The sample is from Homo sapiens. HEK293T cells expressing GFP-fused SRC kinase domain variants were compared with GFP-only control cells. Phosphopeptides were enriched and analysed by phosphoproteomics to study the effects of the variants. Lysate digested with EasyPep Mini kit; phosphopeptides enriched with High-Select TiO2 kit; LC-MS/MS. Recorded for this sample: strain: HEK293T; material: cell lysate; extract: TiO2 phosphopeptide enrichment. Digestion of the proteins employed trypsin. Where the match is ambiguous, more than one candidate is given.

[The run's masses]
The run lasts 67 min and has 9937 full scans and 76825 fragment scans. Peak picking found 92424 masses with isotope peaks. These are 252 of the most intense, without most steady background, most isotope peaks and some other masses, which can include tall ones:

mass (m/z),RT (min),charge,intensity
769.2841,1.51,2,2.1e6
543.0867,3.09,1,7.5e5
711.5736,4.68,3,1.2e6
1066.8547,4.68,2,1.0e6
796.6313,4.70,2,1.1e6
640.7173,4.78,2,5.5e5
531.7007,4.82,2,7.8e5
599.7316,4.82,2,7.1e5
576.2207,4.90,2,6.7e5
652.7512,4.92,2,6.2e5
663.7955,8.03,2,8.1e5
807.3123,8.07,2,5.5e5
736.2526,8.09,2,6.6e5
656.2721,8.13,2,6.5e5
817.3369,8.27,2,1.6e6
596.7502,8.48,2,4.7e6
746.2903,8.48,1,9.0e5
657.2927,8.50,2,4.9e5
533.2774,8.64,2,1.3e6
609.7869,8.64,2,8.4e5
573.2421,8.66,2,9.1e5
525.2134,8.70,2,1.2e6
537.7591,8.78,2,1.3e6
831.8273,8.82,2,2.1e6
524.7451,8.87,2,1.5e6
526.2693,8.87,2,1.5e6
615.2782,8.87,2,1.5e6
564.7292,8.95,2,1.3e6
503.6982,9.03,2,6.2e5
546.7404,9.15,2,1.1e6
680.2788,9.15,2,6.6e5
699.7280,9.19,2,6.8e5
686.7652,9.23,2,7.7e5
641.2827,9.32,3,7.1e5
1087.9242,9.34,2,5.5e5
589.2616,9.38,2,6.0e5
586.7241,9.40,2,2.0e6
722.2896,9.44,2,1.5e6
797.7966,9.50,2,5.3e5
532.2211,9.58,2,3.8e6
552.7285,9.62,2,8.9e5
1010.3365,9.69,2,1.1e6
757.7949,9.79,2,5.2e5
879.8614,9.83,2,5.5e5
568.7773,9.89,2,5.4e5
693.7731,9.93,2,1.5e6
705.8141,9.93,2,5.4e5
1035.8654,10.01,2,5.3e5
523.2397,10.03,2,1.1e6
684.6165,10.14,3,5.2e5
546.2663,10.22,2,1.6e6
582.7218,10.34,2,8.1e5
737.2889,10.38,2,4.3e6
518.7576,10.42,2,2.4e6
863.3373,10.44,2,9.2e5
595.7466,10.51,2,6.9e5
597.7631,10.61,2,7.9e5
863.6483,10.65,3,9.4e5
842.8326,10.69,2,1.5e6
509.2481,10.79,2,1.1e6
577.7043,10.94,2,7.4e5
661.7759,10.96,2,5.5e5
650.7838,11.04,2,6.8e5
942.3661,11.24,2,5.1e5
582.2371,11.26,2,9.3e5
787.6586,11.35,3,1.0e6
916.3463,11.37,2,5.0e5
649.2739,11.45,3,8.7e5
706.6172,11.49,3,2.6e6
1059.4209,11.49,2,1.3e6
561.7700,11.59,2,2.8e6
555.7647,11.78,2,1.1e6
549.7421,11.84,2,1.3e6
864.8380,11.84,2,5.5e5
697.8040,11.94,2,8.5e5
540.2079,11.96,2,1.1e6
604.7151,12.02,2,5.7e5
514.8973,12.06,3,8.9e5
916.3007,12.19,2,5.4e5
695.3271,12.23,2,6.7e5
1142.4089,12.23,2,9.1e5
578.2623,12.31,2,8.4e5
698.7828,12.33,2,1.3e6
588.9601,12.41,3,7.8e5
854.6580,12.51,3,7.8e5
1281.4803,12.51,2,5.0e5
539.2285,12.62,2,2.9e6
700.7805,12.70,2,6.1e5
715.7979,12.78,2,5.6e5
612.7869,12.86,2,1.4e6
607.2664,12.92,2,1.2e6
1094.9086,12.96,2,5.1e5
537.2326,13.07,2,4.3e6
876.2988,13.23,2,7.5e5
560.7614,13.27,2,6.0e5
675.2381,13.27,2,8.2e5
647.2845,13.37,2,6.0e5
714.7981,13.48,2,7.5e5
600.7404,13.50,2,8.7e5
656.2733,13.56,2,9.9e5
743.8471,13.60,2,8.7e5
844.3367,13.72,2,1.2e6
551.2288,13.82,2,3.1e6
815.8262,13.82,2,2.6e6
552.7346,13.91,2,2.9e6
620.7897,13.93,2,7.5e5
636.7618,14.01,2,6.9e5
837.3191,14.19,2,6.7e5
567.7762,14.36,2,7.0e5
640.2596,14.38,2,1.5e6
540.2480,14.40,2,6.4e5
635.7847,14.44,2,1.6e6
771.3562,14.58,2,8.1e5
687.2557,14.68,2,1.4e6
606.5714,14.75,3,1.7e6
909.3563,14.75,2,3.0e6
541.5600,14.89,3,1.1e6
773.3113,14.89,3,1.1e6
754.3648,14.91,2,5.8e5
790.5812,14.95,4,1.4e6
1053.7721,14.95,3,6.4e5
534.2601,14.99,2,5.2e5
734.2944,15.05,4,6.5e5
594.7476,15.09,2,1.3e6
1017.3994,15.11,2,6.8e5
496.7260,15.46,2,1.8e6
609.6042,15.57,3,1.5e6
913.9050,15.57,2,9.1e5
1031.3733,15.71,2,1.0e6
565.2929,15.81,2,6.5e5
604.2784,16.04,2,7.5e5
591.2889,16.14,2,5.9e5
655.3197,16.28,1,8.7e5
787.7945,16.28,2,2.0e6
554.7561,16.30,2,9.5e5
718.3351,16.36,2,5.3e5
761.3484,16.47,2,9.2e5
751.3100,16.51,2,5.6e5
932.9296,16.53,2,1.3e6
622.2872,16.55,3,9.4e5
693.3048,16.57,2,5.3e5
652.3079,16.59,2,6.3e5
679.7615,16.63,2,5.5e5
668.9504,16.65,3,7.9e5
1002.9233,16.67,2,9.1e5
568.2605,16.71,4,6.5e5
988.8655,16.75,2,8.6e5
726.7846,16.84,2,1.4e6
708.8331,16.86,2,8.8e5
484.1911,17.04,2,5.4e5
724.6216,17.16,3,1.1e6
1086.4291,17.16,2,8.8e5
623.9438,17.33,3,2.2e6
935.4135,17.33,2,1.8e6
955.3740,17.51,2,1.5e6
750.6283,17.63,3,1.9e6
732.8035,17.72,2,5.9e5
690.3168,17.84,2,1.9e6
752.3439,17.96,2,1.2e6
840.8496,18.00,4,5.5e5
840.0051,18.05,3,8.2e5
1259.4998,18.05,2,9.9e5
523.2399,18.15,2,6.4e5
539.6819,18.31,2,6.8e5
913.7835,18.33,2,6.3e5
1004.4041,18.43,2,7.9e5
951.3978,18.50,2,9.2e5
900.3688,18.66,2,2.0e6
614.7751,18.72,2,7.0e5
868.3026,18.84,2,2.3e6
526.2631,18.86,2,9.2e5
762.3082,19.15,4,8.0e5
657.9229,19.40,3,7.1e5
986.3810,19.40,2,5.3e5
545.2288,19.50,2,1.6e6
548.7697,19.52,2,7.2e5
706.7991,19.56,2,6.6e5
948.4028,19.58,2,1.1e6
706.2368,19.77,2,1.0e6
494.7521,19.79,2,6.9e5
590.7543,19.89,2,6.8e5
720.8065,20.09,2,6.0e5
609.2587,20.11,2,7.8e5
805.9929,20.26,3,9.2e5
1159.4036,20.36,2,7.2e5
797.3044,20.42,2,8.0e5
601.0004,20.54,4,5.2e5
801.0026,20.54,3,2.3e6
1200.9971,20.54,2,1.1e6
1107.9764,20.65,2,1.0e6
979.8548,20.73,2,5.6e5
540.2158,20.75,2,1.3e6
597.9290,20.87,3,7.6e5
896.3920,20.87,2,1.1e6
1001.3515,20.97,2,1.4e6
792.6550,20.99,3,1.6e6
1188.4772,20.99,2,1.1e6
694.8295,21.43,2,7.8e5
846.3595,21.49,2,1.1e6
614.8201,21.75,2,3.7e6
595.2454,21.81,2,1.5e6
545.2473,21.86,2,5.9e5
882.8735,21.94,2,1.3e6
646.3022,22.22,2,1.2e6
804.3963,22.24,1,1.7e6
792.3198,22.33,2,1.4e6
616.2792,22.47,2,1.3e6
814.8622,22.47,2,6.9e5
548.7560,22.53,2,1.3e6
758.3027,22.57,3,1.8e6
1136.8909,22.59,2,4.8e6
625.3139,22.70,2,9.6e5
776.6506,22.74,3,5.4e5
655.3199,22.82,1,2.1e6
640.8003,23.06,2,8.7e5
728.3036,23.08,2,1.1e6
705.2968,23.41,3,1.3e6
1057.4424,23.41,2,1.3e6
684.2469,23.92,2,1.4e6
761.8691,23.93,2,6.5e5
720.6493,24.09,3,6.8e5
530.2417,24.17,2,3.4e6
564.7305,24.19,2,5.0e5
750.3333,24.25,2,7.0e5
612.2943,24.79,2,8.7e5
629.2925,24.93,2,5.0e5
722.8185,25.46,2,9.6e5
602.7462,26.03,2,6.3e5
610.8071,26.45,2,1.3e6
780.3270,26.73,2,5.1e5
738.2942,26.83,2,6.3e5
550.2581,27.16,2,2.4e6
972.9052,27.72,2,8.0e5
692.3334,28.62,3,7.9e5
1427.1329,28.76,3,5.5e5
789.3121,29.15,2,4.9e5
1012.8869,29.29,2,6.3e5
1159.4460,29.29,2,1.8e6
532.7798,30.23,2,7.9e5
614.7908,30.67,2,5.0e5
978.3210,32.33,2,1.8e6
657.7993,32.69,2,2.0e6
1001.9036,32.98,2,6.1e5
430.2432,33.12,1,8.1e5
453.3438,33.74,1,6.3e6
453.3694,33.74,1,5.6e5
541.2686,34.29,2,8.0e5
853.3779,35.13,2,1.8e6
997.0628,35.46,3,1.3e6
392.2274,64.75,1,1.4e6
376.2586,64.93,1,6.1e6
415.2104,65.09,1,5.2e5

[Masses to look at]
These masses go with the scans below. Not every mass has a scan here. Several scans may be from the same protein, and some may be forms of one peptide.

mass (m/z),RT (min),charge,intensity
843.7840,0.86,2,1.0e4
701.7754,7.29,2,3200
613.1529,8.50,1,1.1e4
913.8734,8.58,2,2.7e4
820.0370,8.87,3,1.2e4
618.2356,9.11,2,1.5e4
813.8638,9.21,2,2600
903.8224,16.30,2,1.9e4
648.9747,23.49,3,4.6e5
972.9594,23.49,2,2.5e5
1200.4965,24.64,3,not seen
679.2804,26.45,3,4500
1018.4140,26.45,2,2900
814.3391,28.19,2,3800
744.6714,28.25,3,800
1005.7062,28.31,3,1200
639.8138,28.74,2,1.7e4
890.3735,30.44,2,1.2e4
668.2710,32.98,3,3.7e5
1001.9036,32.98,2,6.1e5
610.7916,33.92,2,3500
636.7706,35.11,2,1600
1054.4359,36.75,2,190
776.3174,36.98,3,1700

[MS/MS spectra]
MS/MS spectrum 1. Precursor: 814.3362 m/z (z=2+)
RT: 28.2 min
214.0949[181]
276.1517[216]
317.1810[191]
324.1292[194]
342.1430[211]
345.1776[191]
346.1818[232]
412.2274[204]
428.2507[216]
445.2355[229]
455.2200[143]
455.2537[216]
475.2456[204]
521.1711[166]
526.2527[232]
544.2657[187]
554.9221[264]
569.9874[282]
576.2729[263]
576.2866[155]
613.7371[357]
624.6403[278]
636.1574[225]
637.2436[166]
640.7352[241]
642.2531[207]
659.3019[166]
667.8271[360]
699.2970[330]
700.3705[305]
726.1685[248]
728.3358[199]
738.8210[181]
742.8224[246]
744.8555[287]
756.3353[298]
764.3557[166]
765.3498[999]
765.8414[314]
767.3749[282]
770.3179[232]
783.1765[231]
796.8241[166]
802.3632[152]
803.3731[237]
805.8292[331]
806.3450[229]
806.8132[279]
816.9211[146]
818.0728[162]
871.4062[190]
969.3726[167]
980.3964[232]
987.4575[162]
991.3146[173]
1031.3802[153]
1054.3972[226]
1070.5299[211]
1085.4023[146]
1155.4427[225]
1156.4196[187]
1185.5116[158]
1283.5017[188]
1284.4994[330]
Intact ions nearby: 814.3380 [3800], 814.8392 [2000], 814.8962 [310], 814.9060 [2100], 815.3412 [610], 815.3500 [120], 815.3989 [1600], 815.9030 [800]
Peaks accounted for: 765.3498 is prec-H3PO4++ | 613.7371 is y10++ | 805.8292 is prec-NH3++ | 576.2729 is y4 | 526.2527 is b7-H2O | 1155.4427 is y9 | 276.1517 is y2 | 642.2531 is y11++ | 317.1810 is a4 | 345.1776 is b4 | 871.4062 is y7-H3PO4 | 1283.5017 is y11 | 544.2657 is b7 | 969.3726 is y7 | 659.3019 is b8 | 1185.5116 is y11-H3PO4 | 802.3632 is y6 | 455.2200 is b6-H2O
Matches:
* SGSIGAADS[Phospho]PENWEK	confident
Protein: Abasic site processing protein HMCES (HMCES, Q96FZ2)

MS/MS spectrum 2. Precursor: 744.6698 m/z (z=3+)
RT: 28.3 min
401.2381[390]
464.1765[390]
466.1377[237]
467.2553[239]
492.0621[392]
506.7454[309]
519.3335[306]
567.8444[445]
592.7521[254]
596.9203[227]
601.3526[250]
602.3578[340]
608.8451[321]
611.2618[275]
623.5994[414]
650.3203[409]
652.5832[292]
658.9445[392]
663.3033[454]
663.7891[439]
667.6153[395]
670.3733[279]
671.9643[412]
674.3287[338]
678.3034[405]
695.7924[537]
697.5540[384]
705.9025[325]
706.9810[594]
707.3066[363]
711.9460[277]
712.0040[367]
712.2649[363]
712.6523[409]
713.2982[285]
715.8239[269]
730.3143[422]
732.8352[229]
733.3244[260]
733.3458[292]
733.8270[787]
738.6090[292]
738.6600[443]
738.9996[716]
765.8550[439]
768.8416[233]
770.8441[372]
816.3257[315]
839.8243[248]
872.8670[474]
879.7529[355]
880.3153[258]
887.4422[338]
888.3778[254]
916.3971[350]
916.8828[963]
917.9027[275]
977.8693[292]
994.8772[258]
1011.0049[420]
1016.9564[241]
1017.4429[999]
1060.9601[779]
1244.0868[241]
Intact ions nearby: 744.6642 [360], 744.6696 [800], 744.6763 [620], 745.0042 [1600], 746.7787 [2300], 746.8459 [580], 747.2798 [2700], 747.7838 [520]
Peaks accounted for: 738.9996 is prec-NH3+++ | 872.8670 is y15++ | 738.6600 is prec-H2O+++ | 401.2381 is b4 | 770.8441 is b14-H2O++ | 712.0040 is prec-H3PO4+++ | 707.3066 is b13-NH3++ | 916.3971 is y8 | 816.3257 is y14++ | 670.3733 is b7-H3PO4 | 715.8239 is b13++ | 601.3526 is b6 | 732.8352 is y13++
Matches:
* LSSLSLS[Phospho]PANHENQPSEGER	leaning
* LSSLSLSPANHENQPS[Phospho]EGER	doubtful
Same sequence; the site is what is uncertain.
Protein: Meiosis regulator and mRNA stability factor 1 (MARF1, Q9Y4F3)

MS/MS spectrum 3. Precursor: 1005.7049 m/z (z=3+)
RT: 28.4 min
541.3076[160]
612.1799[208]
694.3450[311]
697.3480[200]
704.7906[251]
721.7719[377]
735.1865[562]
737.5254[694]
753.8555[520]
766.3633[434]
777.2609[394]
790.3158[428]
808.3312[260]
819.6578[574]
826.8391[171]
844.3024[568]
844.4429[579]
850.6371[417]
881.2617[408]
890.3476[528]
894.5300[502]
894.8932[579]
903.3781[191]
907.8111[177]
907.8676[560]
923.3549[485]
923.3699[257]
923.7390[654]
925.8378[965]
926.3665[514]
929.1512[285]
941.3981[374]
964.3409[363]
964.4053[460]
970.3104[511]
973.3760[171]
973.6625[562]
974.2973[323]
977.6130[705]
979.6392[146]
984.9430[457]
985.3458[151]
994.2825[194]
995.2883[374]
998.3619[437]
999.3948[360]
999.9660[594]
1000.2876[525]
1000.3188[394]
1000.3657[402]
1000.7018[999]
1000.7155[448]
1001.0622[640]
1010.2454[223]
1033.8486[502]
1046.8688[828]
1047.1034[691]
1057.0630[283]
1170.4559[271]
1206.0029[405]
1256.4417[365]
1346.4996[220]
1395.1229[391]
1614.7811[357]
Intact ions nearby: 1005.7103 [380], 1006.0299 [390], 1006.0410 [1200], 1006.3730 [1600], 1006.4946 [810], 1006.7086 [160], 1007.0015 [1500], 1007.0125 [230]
Peaks accounted for: 1046.8688 is b17++ | 907.8676 is y15++ | 923.3549 is y8 | 790.3158 is b7 | 808.3312 is y7 | 704.7906 is y12++
Matches:
* HSTS[Phospho]PSLDS[Phospho]EYNEELNEDDSQSDEK	doubtful
* HSTS[Phospho]PSLDSEY[Phospho]NEELNEDDSQSDEK	doubtful
* HSTSPS[Phospho]LDS[Phospho]EYNEELNEDDSQSDEK	doubtful
Same sequence; the site is what is uncertain.
Protein: Replication factor C subunit 1 (RFC1, P35251), if the peptide is right

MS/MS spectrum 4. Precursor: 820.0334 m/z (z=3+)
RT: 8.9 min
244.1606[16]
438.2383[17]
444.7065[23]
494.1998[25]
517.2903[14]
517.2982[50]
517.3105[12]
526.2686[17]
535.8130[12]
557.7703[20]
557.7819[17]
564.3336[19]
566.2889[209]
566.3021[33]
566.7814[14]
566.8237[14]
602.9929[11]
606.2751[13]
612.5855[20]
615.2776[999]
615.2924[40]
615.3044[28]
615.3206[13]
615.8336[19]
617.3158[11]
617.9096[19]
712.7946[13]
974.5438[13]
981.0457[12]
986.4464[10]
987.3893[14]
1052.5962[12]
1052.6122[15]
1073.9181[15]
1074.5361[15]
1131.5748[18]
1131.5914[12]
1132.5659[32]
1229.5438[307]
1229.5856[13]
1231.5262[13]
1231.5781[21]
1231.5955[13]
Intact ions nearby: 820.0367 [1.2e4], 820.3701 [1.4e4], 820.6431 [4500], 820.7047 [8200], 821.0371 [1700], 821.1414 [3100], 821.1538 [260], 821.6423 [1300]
Peaks accounted for: nothing assigned
Matches: unknown

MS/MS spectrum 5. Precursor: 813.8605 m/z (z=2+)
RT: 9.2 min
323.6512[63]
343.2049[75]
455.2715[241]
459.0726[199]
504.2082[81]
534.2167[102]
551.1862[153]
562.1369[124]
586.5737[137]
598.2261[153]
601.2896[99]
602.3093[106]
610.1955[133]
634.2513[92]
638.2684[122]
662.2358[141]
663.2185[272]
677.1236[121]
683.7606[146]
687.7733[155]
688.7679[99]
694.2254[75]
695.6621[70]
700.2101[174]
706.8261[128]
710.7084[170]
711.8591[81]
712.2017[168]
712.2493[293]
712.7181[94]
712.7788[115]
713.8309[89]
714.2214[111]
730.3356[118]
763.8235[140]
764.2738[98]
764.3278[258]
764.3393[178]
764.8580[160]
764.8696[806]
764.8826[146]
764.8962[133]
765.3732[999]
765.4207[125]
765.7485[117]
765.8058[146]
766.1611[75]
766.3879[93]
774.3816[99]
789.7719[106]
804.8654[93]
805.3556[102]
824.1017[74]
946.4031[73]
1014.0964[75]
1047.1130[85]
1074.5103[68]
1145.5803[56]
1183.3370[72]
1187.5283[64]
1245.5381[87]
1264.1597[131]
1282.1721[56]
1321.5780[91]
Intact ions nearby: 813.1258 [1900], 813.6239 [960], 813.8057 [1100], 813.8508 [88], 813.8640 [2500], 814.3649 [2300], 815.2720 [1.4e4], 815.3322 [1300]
Peaks accounted for: 765.3732 is prec-H3PO4++ isotope | 764.8696 is prec-H3PO4++ | 455.2715 is b4-H3PO4 | 730.3356 is y6 | 805.3556 is prec-NH3++ | 601.2896 is y5 | 804.8654 is prec-H2O++ | 634.2513 is b10-NH3++ | 343.2049 is y3 | 946.4031 is y8
Matches:
* RKTS[Phospho]QSEEEEAPR	leaning
* RKT[Phospho]SQSEEEEAPR	doubtful
* RKTSQS[Phospho]EEEEAPR	doubtful
Same sequence; the site is what is uncertain.
Protein: [F-actin]-monooxygenase MICAL3 (MICAL3, Q7RTP6)

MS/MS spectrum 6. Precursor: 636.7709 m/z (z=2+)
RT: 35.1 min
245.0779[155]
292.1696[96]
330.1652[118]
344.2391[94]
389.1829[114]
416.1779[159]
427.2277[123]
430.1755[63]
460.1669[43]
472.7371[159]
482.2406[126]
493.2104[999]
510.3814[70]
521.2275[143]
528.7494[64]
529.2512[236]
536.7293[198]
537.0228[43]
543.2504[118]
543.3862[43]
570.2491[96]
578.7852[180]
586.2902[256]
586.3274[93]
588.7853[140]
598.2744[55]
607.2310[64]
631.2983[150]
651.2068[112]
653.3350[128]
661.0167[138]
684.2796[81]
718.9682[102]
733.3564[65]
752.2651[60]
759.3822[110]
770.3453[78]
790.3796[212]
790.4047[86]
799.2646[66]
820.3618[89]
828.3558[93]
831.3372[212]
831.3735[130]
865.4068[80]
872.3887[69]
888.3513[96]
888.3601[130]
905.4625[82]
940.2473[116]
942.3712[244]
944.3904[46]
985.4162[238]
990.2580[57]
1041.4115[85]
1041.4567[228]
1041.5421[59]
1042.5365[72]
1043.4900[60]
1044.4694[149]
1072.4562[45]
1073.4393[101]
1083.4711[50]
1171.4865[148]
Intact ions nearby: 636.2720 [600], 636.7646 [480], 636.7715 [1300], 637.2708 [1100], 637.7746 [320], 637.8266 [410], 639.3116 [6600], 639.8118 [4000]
Peaks accounted for: 493.2104 is y8++ | 586.2902 is y5-H3PO4 | 985.4162 is y8 | 790.3796 is y7-H3PO4 | 831.3372 is y6 | 536.7293 is y9++ | 416.1779 is y6++ | 888.3601 is y7 | 389.1829 is int SPGF | 684.2796 is y5 | 733.3564 is y6-H3PO4 | 1072.4562 is y9
Matches:
* EASPGFSWS[Phospho]PK	fairly confident
* EASPGFS[Phospho]WSPK	doubtful
Same sequence; the site is what is uncertain.
Protein: Methylcytosine dioxygenase TET1 (TET1, Q8NFU7)

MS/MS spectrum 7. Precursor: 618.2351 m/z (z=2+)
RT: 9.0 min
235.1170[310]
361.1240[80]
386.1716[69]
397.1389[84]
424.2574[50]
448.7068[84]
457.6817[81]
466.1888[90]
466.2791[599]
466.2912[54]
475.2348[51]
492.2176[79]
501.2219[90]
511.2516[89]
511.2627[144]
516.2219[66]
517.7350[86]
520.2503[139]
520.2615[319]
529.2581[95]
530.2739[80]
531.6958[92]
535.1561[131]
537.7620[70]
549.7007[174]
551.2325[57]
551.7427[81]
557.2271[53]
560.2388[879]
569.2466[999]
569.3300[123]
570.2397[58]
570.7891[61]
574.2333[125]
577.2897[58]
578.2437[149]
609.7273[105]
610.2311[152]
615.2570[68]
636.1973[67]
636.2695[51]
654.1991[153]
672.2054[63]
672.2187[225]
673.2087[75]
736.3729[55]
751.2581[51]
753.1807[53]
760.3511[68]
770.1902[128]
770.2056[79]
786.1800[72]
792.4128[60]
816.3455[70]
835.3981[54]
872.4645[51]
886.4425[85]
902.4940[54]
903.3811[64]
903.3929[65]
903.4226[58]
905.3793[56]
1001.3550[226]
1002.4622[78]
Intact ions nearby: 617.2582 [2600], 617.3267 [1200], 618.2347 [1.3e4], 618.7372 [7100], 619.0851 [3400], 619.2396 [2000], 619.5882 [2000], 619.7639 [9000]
Peaks accounted for: 569.2466 is prec-H3PO4++ | 466.2791 is y4 | 235.1170 is b2 | 1001.3550 is y9 | 672.2187 is b7-H3PO4 | 549.7007 is y10++ | 610.2311 is prec-NH3++ isotope | 770.1902 is b7 | 609.7273 is prec-NH3++ | 816.3455 is y8-H2O | 615.2570 is y5-H2O | 903.3811 is y9-H3PO4 | 736.3729 is y8-H3PO4
Matches:
* HPS[Phospho]GGSS[Phospho]PPPR	leaning
* HPS[Phospho]GGS[Phospho]SPPPR	doubtful
* HPSGGS[Phospho]S[Phospho]PPPR	doubtful
Same sequence; the site is what is uncertain.
Protein: Pleckstrin homology domain-containing family A member 7 (PLEKHA7, Q6IQ23)

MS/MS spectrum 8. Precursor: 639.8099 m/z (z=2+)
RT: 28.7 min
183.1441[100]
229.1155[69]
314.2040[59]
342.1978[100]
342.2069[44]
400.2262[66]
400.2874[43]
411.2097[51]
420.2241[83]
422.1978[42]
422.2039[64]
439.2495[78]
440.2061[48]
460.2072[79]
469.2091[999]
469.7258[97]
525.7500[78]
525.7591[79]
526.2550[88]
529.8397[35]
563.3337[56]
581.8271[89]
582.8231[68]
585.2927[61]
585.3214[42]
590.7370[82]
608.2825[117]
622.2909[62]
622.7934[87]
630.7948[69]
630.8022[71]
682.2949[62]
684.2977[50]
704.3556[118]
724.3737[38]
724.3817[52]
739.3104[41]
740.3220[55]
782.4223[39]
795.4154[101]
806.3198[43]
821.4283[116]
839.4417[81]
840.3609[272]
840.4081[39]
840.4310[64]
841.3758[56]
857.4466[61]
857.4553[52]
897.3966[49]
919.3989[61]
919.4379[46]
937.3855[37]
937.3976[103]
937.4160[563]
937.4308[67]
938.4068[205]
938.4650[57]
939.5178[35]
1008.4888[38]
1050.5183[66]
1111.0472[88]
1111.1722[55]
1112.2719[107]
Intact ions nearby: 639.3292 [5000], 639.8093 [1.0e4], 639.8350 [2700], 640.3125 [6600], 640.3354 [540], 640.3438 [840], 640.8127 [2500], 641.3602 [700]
Peaks accounted for: 469.2091 is y8++ | 937.4160 is y8 | 840.3609 is y7 | 526.2550 is y9++ isotope | 420.2241 is y8-H3PO4++ | 839.4417 is y8-H3PO4 | 460.2072 is y8-H2O++ | 439.2495 is b4 | 525.7500 is y9++ | 630.8022 is prec-H2O++ | 229.1155 is b2 | 400.2262 is y3 | 1050.5183 is y9 | 682.2949 is y5 | 919.3989 is y8-H2O | 314.2040 is a3 | 342.2069 is b3 | 739.3104 is y6
Matches:
* LDIPTGTT[Phospho]PQR	leaning
* LDIPTGT[Phospho]TPQR	doubtful
Same sequence; the site is what is uncertain.
Protein: Kinesin-like protein KIF11 (KIF11, P52732)

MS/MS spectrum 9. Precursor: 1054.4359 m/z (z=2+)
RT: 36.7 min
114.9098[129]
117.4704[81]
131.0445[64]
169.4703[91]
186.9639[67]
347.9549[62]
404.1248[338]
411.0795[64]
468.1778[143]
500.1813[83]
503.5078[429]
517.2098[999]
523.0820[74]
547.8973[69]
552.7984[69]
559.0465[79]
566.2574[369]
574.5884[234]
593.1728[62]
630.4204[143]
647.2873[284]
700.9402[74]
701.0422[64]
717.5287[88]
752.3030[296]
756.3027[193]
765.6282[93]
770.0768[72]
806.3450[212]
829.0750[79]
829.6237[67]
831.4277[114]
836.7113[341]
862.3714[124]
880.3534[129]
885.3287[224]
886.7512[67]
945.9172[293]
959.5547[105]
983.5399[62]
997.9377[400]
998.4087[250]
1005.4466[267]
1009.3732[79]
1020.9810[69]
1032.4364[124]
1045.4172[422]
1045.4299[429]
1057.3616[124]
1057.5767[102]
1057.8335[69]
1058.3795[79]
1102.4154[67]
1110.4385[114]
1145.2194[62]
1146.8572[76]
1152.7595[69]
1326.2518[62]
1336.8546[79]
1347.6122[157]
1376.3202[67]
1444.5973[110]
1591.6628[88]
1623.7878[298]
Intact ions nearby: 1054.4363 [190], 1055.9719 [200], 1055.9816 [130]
Peaks accounted for: 517.2098 is b5 | 1045.4299 is prec-H2O++ | 404.1248 is b4 | 945.9172 is y17++ | 1005.4466 is prec-H3PO4++ | 998.4087 is y9 | 885.3287 is y8 | 468.1778 is y4 | 880.3534 is b8 | 1110.4385 is b10 | 1444.5973 is y13 | 1591.6628 is y14 | 1009.3732 is b9
Matches:
* C[Carbamidomethyl]GEGLFSEETLNDTSGS[Phospho]PK	leaning
* C[Carbamidomethyl]GEGLFSEETLNDTS[Phospho]GSPK	doubtful
* C[Carbamidomethyl]GEGLFSEETLNDT[Phospho]SGSPK	doubtful
Same sequence; the site is what is uncertain.
Protein: Methylcytosine dioxygenase TET1 (TET1, Q8NFU7)

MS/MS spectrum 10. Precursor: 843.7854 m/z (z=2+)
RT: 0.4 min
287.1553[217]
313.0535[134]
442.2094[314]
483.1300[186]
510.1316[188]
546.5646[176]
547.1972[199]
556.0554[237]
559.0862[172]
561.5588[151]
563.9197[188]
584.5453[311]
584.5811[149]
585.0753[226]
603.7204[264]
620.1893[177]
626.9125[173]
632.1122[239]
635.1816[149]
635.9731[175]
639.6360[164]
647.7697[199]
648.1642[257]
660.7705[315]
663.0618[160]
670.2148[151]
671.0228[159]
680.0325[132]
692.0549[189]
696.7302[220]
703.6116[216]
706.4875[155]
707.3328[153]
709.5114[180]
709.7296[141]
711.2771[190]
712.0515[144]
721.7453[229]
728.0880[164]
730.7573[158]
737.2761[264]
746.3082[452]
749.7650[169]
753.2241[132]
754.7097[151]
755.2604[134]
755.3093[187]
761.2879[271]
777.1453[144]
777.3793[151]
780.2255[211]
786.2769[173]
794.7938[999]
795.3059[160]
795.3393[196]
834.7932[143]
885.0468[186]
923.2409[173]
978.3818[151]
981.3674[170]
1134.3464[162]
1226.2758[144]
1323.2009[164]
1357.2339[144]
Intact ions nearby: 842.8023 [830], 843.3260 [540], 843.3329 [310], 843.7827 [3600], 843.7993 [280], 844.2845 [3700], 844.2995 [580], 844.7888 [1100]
Peaks accounted for: 794.7938 is prec-H3PO4++ | 721.7453 is b12-H3PO4++ | 777.3793 is y7 | 777.1453 is b5-H2O | 1226.2758 is b9
Matches:
* S[Phospho]RS[Phospho]HS[Phospho]DNDSQVSK	doubtful
* S[Phospho]RSHS[Phospho]DNDSQVS[Phospho]K	doubtful
* S[Phospho]RSHSDNDS[Phospho]QVS[Phospho]K	doubtful
Same sequence; the site is what is uncertain.
Protein: a variant or close relative of Serine/arginine-rich splicing factor 10 (SRSF10, O75494), if the peptide is right

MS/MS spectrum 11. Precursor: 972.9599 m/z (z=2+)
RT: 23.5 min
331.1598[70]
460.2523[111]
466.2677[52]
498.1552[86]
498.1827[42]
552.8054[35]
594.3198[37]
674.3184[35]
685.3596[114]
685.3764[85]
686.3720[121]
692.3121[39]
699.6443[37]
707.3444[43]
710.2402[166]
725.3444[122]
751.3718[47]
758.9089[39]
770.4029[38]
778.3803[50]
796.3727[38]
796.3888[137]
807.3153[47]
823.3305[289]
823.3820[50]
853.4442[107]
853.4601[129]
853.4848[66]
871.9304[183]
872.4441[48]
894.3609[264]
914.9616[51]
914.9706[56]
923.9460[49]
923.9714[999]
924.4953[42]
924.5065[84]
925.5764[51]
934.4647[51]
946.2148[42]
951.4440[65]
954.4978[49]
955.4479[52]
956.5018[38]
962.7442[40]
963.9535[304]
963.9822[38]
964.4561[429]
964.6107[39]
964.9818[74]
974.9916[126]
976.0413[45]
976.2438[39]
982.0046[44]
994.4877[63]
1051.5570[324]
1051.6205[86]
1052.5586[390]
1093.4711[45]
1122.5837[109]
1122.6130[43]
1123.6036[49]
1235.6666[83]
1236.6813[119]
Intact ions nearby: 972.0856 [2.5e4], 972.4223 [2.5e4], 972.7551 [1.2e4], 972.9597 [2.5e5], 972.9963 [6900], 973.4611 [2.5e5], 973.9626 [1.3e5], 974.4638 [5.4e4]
Peaks accounted for: 923.9714 is prec-H3PO4++ | 964.4561 is prec-NH3++ | 1052.5586 is y10 isotope | 1051.5570 is y10 | 963.9535 is prec-H2O++ | 823.3305 is b7 | 894.3609 is b8 | 871.9304 is y16++ | 710.2402 is b6 | 796.3888 is b8-H3PO4 | 853.4601 is y8 | 725.3444 is b7-H3PO4 | 685.3596 is y6 | 460.2523 is y4 | 1122.5837 is y11 | 498.1552 is b4 | 1235.6666 is y12 | 331.1598 is b3 | 994.4877 is b10-H3PO4 | 954.4978 is y9
Matches:
* SDKS[Phospho]PDLAPTPAPQSTPR	confident
Protein: Eukaryotic translation initiation factor 2A (EIF2A, Q9BY44)

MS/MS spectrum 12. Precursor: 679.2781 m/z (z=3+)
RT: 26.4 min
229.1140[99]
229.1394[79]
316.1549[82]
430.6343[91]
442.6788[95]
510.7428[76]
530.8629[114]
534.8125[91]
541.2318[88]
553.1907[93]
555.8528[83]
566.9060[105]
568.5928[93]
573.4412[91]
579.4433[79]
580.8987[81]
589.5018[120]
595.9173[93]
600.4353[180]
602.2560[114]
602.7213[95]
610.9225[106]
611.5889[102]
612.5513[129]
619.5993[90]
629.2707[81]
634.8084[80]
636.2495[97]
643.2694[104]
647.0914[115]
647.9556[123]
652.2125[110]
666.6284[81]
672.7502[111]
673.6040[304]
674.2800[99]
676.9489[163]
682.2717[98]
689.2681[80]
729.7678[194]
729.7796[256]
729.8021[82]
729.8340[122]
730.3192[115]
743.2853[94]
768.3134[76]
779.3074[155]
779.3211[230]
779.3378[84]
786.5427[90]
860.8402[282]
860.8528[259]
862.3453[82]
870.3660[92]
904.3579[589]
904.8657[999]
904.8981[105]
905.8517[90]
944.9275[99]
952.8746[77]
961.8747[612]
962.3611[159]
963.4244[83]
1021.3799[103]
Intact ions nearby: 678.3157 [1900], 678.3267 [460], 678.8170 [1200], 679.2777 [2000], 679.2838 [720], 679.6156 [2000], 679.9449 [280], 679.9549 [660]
Peaks accounted for: 904.8657 is y14++ isotope | 961.8747 is y15++ | 904.3579 is y14++ | 673.6040 is prec-NH3+++ | 860.8402 is y13++ | 729.7796 is y11++ | 779.3074 is y12++ | 672.7502 is y10++ | 1021.3799 is y7 | 229.1140 is b2 | 316.1549 is b3 | 952.8746 is y15-H2O++
Matches:
* LDSYVNADHDLY[Phospho]C[Carbamidomethyl]NTR	fairly confident
Protein: Gem-associated protein 8 (GEMIN8, Q9NWZ8)

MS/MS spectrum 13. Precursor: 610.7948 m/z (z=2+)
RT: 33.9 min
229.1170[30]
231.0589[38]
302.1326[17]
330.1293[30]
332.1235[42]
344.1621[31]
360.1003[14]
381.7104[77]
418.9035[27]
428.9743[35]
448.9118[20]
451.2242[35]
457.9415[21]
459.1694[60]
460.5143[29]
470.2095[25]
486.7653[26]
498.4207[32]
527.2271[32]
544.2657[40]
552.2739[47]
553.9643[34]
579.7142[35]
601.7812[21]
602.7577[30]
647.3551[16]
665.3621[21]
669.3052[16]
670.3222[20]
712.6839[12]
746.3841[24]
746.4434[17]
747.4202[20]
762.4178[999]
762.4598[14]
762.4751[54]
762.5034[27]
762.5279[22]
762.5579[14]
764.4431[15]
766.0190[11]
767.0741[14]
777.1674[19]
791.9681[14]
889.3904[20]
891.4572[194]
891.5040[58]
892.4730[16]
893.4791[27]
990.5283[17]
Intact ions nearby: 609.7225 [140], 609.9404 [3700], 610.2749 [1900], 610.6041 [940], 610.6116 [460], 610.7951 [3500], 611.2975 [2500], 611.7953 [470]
Peaks accounted for: 762.4178 is y6 | 891.4572 is y7 | 381.7104 is y6++ | 459.1694 is b4 | 552.2739 is y4 | 544.2657 is y9-H2O++ | 231.0589 is b2 | 451.2242 is y3 | 330.1293 is b3 | 229.1170 is int VE | 486.7653 is y8-H2O++ | 665.3621 is y5 | 601.7812 is prec-H2O++ | 302.1326 is a3 | 990.5283 is y8 | 669.3052 is b6 | 647.3551 is y5-H2O
Matches:
* DDVEPITEFR	confident
Protein: Methylosome subunit pICln (CLNS1A, P54105)

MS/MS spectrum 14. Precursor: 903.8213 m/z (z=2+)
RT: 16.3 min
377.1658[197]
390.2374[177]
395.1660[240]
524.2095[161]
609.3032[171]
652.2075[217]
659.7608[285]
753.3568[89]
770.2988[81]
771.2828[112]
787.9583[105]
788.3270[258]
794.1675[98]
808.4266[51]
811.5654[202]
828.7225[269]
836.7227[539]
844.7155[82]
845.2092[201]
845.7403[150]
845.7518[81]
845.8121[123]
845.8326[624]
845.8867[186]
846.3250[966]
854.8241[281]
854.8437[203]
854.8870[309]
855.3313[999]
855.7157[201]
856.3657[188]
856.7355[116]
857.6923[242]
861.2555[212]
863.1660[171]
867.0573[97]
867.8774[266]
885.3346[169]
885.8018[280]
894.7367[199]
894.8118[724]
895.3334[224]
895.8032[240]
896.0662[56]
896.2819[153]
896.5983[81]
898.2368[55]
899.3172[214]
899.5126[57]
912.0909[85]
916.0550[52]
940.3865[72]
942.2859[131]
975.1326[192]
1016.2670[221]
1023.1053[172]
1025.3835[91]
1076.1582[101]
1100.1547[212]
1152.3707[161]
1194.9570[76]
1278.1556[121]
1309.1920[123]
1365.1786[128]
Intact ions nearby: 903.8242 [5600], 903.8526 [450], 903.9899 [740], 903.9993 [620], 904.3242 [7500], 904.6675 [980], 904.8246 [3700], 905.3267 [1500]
Peaks accounted for: 894.8118 is prec-H2O++ | 854.8241 is prec-H3PO4++ | 395.1660 is b3 | 899.3172 is b7 | 524.2095 is b4 | 1152.3707 is y9
Matches:
* EHQEMDEGS[Phospho]QS[Phospho]LEK	fairly confident
Protein: Protein ELYS (AHCTF1, Q8WYP5)

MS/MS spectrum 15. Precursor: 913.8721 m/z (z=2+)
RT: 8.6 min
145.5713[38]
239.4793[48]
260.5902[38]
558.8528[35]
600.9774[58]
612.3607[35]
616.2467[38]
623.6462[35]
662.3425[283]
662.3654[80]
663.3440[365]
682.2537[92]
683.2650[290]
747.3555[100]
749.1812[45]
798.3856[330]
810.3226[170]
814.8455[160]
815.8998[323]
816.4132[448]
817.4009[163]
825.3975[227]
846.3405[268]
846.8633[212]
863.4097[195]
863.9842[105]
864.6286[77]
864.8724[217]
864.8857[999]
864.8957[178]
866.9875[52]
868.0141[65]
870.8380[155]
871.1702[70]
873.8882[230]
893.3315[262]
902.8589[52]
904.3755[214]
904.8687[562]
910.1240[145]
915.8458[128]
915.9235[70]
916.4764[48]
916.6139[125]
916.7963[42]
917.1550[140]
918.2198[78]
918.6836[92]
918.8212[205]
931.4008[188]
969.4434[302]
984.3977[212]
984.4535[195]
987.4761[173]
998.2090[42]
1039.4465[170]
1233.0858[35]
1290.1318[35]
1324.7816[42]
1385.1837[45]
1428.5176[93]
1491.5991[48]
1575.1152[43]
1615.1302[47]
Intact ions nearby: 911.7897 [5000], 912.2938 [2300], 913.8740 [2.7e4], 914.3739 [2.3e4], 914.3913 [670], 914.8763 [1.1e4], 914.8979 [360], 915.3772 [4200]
Peaks accounted for: 864.8857 is prec-H3PO4++ | 904.8687 is prec-H2O++ | 662.3425 is y6 | 984.3977 is b9 | 810.3226 is b7 | 682.2537 is b5
Matches:
* KRDS[Phospho]DAGSST[Phospho]PTTSTR	tentative
* KRDS[Phospho]DAGSS[Phospho]TPTTSTR	doubtful
* KRDS[Phospho]DAGS[Phospho]STPTTSTR	doubtful
Same sequence; the site is what is uncertain.
Protein: SWI/SNF-related matrix-associated actin-dependent regulator of chromatin subfamily A member 4 (SMARCA4, P51532), if the peptide is right

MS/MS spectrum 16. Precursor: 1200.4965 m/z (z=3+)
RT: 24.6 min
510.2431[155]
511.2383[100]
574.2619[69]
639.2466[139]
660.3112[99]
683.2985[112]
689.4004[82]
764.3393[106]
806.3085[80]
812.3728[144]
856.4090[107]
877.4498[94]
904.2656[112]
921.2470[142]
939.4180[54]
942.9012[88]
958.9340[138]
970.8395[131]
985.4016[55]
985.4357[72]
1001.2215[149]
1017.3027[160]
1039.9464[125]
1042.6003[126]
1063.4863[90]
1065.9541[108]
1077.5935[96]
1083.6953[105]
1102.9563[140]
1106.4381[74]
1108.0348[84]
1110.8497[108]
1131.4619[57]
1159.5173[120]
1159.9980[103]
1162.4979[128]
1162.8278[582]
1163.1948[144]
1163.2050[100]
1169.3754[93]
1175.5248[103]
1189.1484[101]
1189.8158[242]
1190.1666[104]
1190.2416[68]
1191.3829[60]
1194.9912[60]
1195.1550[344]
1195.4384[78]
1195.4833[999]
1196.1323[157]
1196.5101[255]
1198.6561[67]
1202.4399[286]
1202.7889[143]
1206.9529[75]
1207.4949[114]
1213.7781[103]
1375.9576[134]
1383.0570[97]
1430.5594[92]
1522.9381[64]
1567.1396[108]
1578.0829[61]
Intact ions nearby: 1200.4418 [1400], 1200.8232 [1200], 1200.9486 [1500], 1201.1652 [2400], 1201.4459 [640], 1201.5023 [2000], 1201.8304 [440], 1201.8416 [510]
Peaks accounted for: nothing assigned
Matches: unknown

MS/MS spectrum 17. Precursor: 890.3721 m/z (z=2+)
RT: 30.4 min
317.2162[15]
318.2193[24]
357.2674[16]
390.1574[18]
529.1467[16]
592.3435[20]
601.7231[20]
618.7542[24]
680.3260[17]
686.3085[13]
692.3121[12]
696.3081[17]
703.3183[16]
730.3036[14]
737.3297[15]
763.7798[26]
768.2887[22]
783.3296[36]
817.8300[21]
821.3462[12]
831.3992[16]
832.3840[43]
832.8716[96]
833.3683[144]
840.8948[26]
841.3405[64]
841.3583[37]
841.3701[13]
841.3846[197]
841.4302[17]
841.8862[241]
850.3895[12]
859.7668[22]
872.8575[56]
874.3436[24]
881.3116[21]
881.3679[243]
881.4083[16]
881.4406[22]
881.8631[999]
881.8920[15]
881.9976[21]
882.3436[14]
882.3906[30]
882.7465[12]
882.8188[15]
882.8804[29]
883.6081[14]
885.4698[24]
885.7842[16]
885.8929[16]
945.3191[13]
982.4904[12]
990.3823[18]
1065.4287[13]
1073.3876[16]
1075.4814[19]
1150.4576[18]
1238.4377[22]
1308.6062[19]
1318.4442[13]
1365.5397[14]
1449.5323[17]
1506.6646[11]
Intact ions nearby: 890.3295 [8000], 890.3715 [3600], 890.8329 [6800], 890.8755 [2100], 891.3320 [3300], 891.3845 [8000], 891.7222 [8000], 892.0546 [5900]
Peaks accounted for: 881.8631 is prec-NH3++ | 881.3679 is prec-H2O++ | 841.8862 is prec-H3PO4++ isotope | 841.3846 is prec-H3PO4++ | 817.8300 is y14-NH3++ | 592.3435 is y5 | 317.2162 is y3 | 730.3036 is b7-H3PO4 | 1365.5397 is b12-H3PO4 | 1318.4442 is b11-NH3
Matches:
* QS[Phospho]SSSRDDNMFQIGK	doubtful
* QSSSS[Phospho]RDDNMFQIGK	doubtful
* QSS[Phospho]SSRDDNMFQIGK	doubtful
* QSSS[Phospho]SRDDNMFQIGK	doubtful
Same sequence; the site is what is uncertain.
Protein: Activated RNA polymerase II transcriptional coactivator p15 (SUB1, P53999), if the peptide is right

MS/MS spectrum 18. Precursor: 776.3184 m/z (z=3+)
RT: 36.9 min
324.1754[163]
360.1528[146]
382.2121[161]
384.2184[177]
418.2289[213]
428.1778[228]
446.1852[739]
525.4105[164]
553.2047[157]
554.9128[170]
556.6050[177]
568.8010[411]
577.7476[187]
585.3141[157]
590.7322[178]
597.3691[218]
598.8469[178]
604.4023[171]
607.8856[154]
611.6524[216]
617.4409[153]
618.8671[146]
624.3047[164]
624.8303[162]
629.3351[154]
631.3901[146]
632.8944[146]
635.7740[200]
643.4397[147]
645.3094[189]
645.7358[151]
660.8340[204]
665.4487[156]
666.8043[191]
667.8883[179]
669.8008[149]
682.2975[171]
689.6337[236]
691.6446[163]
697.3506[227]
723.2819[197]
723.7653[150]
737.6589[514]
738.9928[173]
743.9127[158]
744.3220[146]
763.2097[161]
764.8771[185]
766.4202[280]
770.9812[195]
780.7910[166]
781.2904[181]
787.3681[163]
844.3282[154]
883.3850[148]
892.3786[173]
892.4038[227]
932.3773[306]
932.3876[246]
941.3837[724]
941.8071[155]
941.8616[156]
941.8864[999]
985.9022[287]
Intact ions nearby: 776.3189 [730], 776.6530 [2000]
Peaks accounted for: 941.8864 is y16++ isotope | 446.1852 is b5 | 941.3837 is y16++ | 932.3773 is y16-H2O++ | 766.4202 is y6 | 428.1778 is b5-H2O | 892.4038 is y16-H3PO4++ | 418.2289 is y7-H3PO4++ | 723.2819 is y12++ | 844.3282 is y14++
Matches:
* GTEASPPQNNSGSS[Phospho]S[Phospho]PVFTFR	doubtful
* GTEASPPQNNS[Phospho]GSSS[Phospho]PVFTFR	doubtful
* GTEASPPQNNSGS[Phospho]SS[Phospho]PVFTFR	doubtful
Same sequence; the site is what is uncertain.
Protein: Calmodulin-regulated spectrin-associated protein 3 (CAMSAP3, Q9P1Y5), if the peptide is right

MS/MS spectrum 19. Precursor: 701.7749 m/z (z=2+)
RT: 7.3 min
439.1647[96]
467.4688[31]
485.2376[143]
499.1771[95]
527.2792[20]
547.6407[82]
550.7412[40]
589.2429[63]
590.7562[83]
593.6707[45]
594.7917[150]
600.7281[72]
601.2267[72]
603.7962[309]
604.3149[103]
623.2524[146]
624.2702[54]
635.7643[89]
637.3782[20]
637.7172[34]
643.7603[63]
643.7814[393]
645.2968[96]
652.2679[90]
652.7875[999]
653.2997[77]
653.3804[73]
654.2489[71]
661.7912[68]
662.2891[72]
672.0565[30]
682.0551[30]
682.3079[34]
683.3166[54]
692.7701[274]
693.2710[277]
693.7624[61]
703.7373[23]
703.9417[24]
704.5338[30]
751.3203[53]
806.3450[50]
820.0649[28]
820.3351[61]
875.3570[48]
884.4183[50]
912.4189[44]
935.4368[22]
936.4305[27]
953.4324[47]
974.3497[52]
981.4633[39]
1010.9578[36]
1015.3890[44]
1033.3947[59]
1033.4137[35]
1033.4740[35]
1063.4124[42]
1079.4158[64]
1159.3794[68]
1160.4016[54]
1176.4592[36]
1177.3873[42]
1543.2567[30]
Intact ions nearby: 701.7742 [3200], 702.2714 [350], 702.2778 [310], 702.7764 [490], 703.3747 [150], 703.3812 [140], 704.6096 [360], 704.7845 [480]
Peaks accounted for: 652.7875 is prec-H3PO4++ | 693.2710 is prec-NH3++ | 692.7701 is prec-H2O++ | 623.2524 is y5 | 485.2376 is b5 | 439.1647 is y3 | 1159.3794 is y10-H2O | 1079.4158 is y10-H3PO4 | 820.3351 is y7-H3PO4 | 1033.3947 is b10-H3PO4 | 751.3203 is y6 | 1177.3873 is y10 | 1176.4592 is y11-H3PO4 | 682.3079 is b7-H3PO4 | 637.7172 is y11++
Matches:
* KPSGDS[Phospho]QPSS[Phospho]PR	fairly confident
* KPSGDS[Phospho]QPS[Phospho]SPR	doubtful
Same sequence; the site is what is uncertain.
Protein: Rho GTPase-activating protein 39 (ARHGAP39, Q9C0H5)

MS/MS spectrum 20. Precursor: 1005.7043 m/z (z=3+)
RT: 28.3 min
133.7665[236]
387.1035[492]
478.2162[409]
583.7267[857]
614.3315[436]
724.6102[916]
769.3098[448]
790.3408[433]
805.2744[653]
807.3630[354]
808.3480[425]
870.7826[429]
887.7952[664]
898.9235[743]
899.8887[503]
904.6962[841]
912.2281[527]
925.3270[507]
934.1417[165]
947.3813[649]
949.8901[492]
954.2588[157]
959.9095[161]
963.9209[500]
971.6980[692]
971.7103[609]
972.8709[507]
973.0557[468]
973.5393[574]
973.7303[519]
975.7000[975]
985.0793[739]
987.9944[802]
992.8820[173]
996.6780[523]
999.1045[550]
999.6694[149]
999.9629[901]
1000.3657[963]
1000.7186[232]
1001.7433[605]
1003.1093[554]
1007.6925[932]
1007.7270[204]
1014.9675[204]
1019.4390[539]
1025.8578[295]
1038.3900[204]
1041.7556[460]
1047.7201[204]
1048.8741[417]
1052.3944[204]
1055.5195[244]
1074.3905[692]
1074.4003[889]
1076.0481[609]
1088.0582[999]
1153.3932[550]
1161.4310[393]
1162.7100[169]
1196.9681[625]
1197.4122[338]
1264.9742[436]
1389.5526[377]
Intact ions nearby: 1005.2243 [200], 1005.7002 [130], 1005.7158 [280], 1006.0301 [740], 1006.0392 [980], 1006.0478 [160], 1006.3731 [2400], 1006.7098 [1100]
Peaks accounted for: 583.7267 is y10++ | 1153.3932 is b19-NH3++ | 925.3270 is b15++ | 973.0557 is prec-H3PO4+++ | 769.3098 is y13++ | 808.3480 is y7 | 478.2162 is y4 | 1161.4310 is y19-NH3++ | 807.3630 is b8-H3PO4 | 1052.3944 is y9
Matches:
* HSTS[Phospho]PSLDSEY[Phospho]NEELNEDDSQSDEK	doubtful
* HSTS[Phospho]PSLDS[Phospho]EYNEELNEDDSQSDEK	doubtful
* HS[Phospho]TSPSLDSEY[Phospho]NEELNEDDSQSDEK	doubtful
* HSTSPS[Phospho]LDSEY[Phospho]NEELNEDDSQSDEK	doubtful
Same sequence; the site is what is uncertain.
Protein: Replication factor C subunit 1 (RFC1, P35251), if the peptide is right

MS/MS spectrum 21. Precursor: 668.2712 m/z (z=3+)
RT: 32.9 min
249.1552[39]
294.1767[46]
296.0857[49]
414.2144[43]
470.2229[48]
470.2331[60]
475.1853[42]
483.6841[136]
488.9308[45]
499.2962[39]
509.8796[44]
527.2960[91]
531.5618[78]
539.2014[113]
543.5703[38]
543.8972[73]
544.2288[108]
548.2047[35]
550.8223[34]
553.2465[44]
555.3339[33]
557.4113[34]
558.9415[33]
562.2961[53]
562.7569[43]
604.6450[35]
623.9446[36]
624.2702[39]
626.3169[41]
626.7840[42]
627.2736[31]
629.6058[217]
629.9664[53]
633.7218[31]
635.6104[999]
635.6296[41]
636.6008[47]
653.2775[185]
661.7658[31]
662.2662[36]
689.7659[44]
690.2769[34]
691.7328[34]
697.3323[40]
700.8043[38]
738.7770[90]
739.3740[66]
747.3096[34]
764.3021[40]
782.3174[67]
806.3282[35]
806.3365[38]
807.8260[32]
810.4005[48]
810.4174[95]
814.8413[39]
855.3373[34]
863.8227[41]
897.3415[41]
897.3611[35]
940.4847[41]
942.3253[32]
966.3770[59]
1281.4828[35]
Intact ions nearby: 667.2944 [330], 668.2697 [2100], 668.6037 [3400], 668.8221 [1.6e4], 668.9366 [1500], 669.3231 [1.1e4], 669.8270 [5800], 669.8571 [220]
Peaks accounted for: 635.6104 is prec-H3PO4+++ | 653.2775 is y5 | 483.6841 is y8-H3PO4++ | 810.4174 is b7 | 527.2960 is b4 | 782.3174 is y6 | 739.3740 is b6 | 470.2331 is b8++ | 966.3770 is y8-H3PO4 | 294.1767 is y2 | 689.7659 is y12-H3PO4++ | 414.2144 is b3 | 626.7840 is b11-H3PO4++ | 863.8227 is y14++ | 897.3415 is y7 | 764.3021 is y6-H2O | 814.8413 is y14-H3PO4++ | 249.1552 is a2 | 662.2662 is prec-H2O+++ | 806.3282 is b14-H3PO4++ | 548.2047 is y9-H3PO4++ | 1281.4828 is y11-H3PO4
Matches:
* IYHLPDAES[Phospho]DEDEDFK	confident
Protein: Septin-2 (SEPTIN2, Q15019)

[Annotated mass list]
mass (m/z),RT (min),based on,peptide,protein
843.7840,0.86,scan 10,S[Phospho]RS[Phospho]HS[Phospho]DNDSQVSK (only a guess),"a variant or close relative of SRSF10, if the peptide is right"
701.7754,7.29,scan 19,KPSGDS[Phospho]QPSS[Phospho]PR (site uncertain),ARHGAP39
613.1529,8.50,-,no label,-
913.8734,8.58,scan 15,KRDS[Phospho]DAGSST[Phospho]PTTSTR (only a guess),"SMARCA4, if the peptide is right"
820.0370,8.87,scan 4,no label,-
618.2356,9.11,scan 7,HPS[Phospho]GGSS[Phospho]PPPR (site uncertain),PLEKHA7
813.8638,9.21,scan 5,RKTS[Phospho]QSEEEEAPR (site uncertain),MICAL3
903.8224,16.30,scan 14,EHQEMDEGS[Phospho]QS[Phospho]LEK,AHCTF1
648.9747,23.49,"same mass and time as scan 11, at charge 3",SDKS[Phospho]PDLAPTPAPQSTPR,EIF2A
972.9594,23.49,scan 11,SDKS[Phospho]PDLAPTPAPQSTPR,EIF2A
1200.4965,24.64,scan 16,no label,-
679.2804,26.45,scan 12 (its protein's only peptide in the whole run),LDSYVNADHDLY[Phospho]C[Carbamidomethyl]NTR,GEMIN8 (rests on one peptide)
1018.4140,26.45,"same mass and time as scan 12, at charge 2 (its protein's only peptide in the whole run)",LDSYVNADHDLY[Phospho]C[Carbamidomethyl]NTR,GEMIN8 (rests on one peptide)
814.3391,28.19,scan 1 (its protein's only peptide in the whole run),SGSIGAADS[Phospho]PENWEK,HMCES (rests on one peptide)
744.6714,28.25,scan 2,LSSLSLS[Phospho]PANHENQPSEGER (site uncertain),MARF1
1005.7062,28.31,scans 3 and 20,HSTS[Phospho]PSLDSEY[Phospho]NEELNEDDSQSDEK (only a guess),"RFC1, if the peptide is right"
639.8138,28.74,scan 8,LDIPTGTT[Phospho]PQR (site uncertain),KIF11
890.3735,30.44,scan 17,QS[Phospho]SSSRDDNMFQIGK (only a guess),"SUB1, if the peptide is right"
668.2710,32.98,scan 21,IYHLPDAES[Phospho]DEDEDFK,SEPTIN2
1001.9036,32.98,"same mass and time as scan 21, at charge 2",IYHLPDAES[Phospho]DEDEDFK,SEPTIN2
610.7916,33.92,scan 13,DDVEPITEFR,CLNS1A
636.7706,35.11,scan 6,EASPGFSWS[Phospho]PK (site uncertain),TET1
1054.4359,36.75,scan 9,C[Carbamidomethyl]GEGLFSEETLNDTSGS[Phospho]PK (site uncertain),TET1
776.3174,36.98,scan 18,GTEASPPQNNSGSS[Phospho]S[Phospho]PVFTFR (only a guess),"CAMSAP3, if the peptide is right"

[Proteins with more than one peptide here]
- Scans 6 and 9: 2 peptides of Methylcytosine dioxygenase TET1 (TET1, Q8NFU7). These scans cover residues 223-241 and 1843-1853 of its 2136 residues.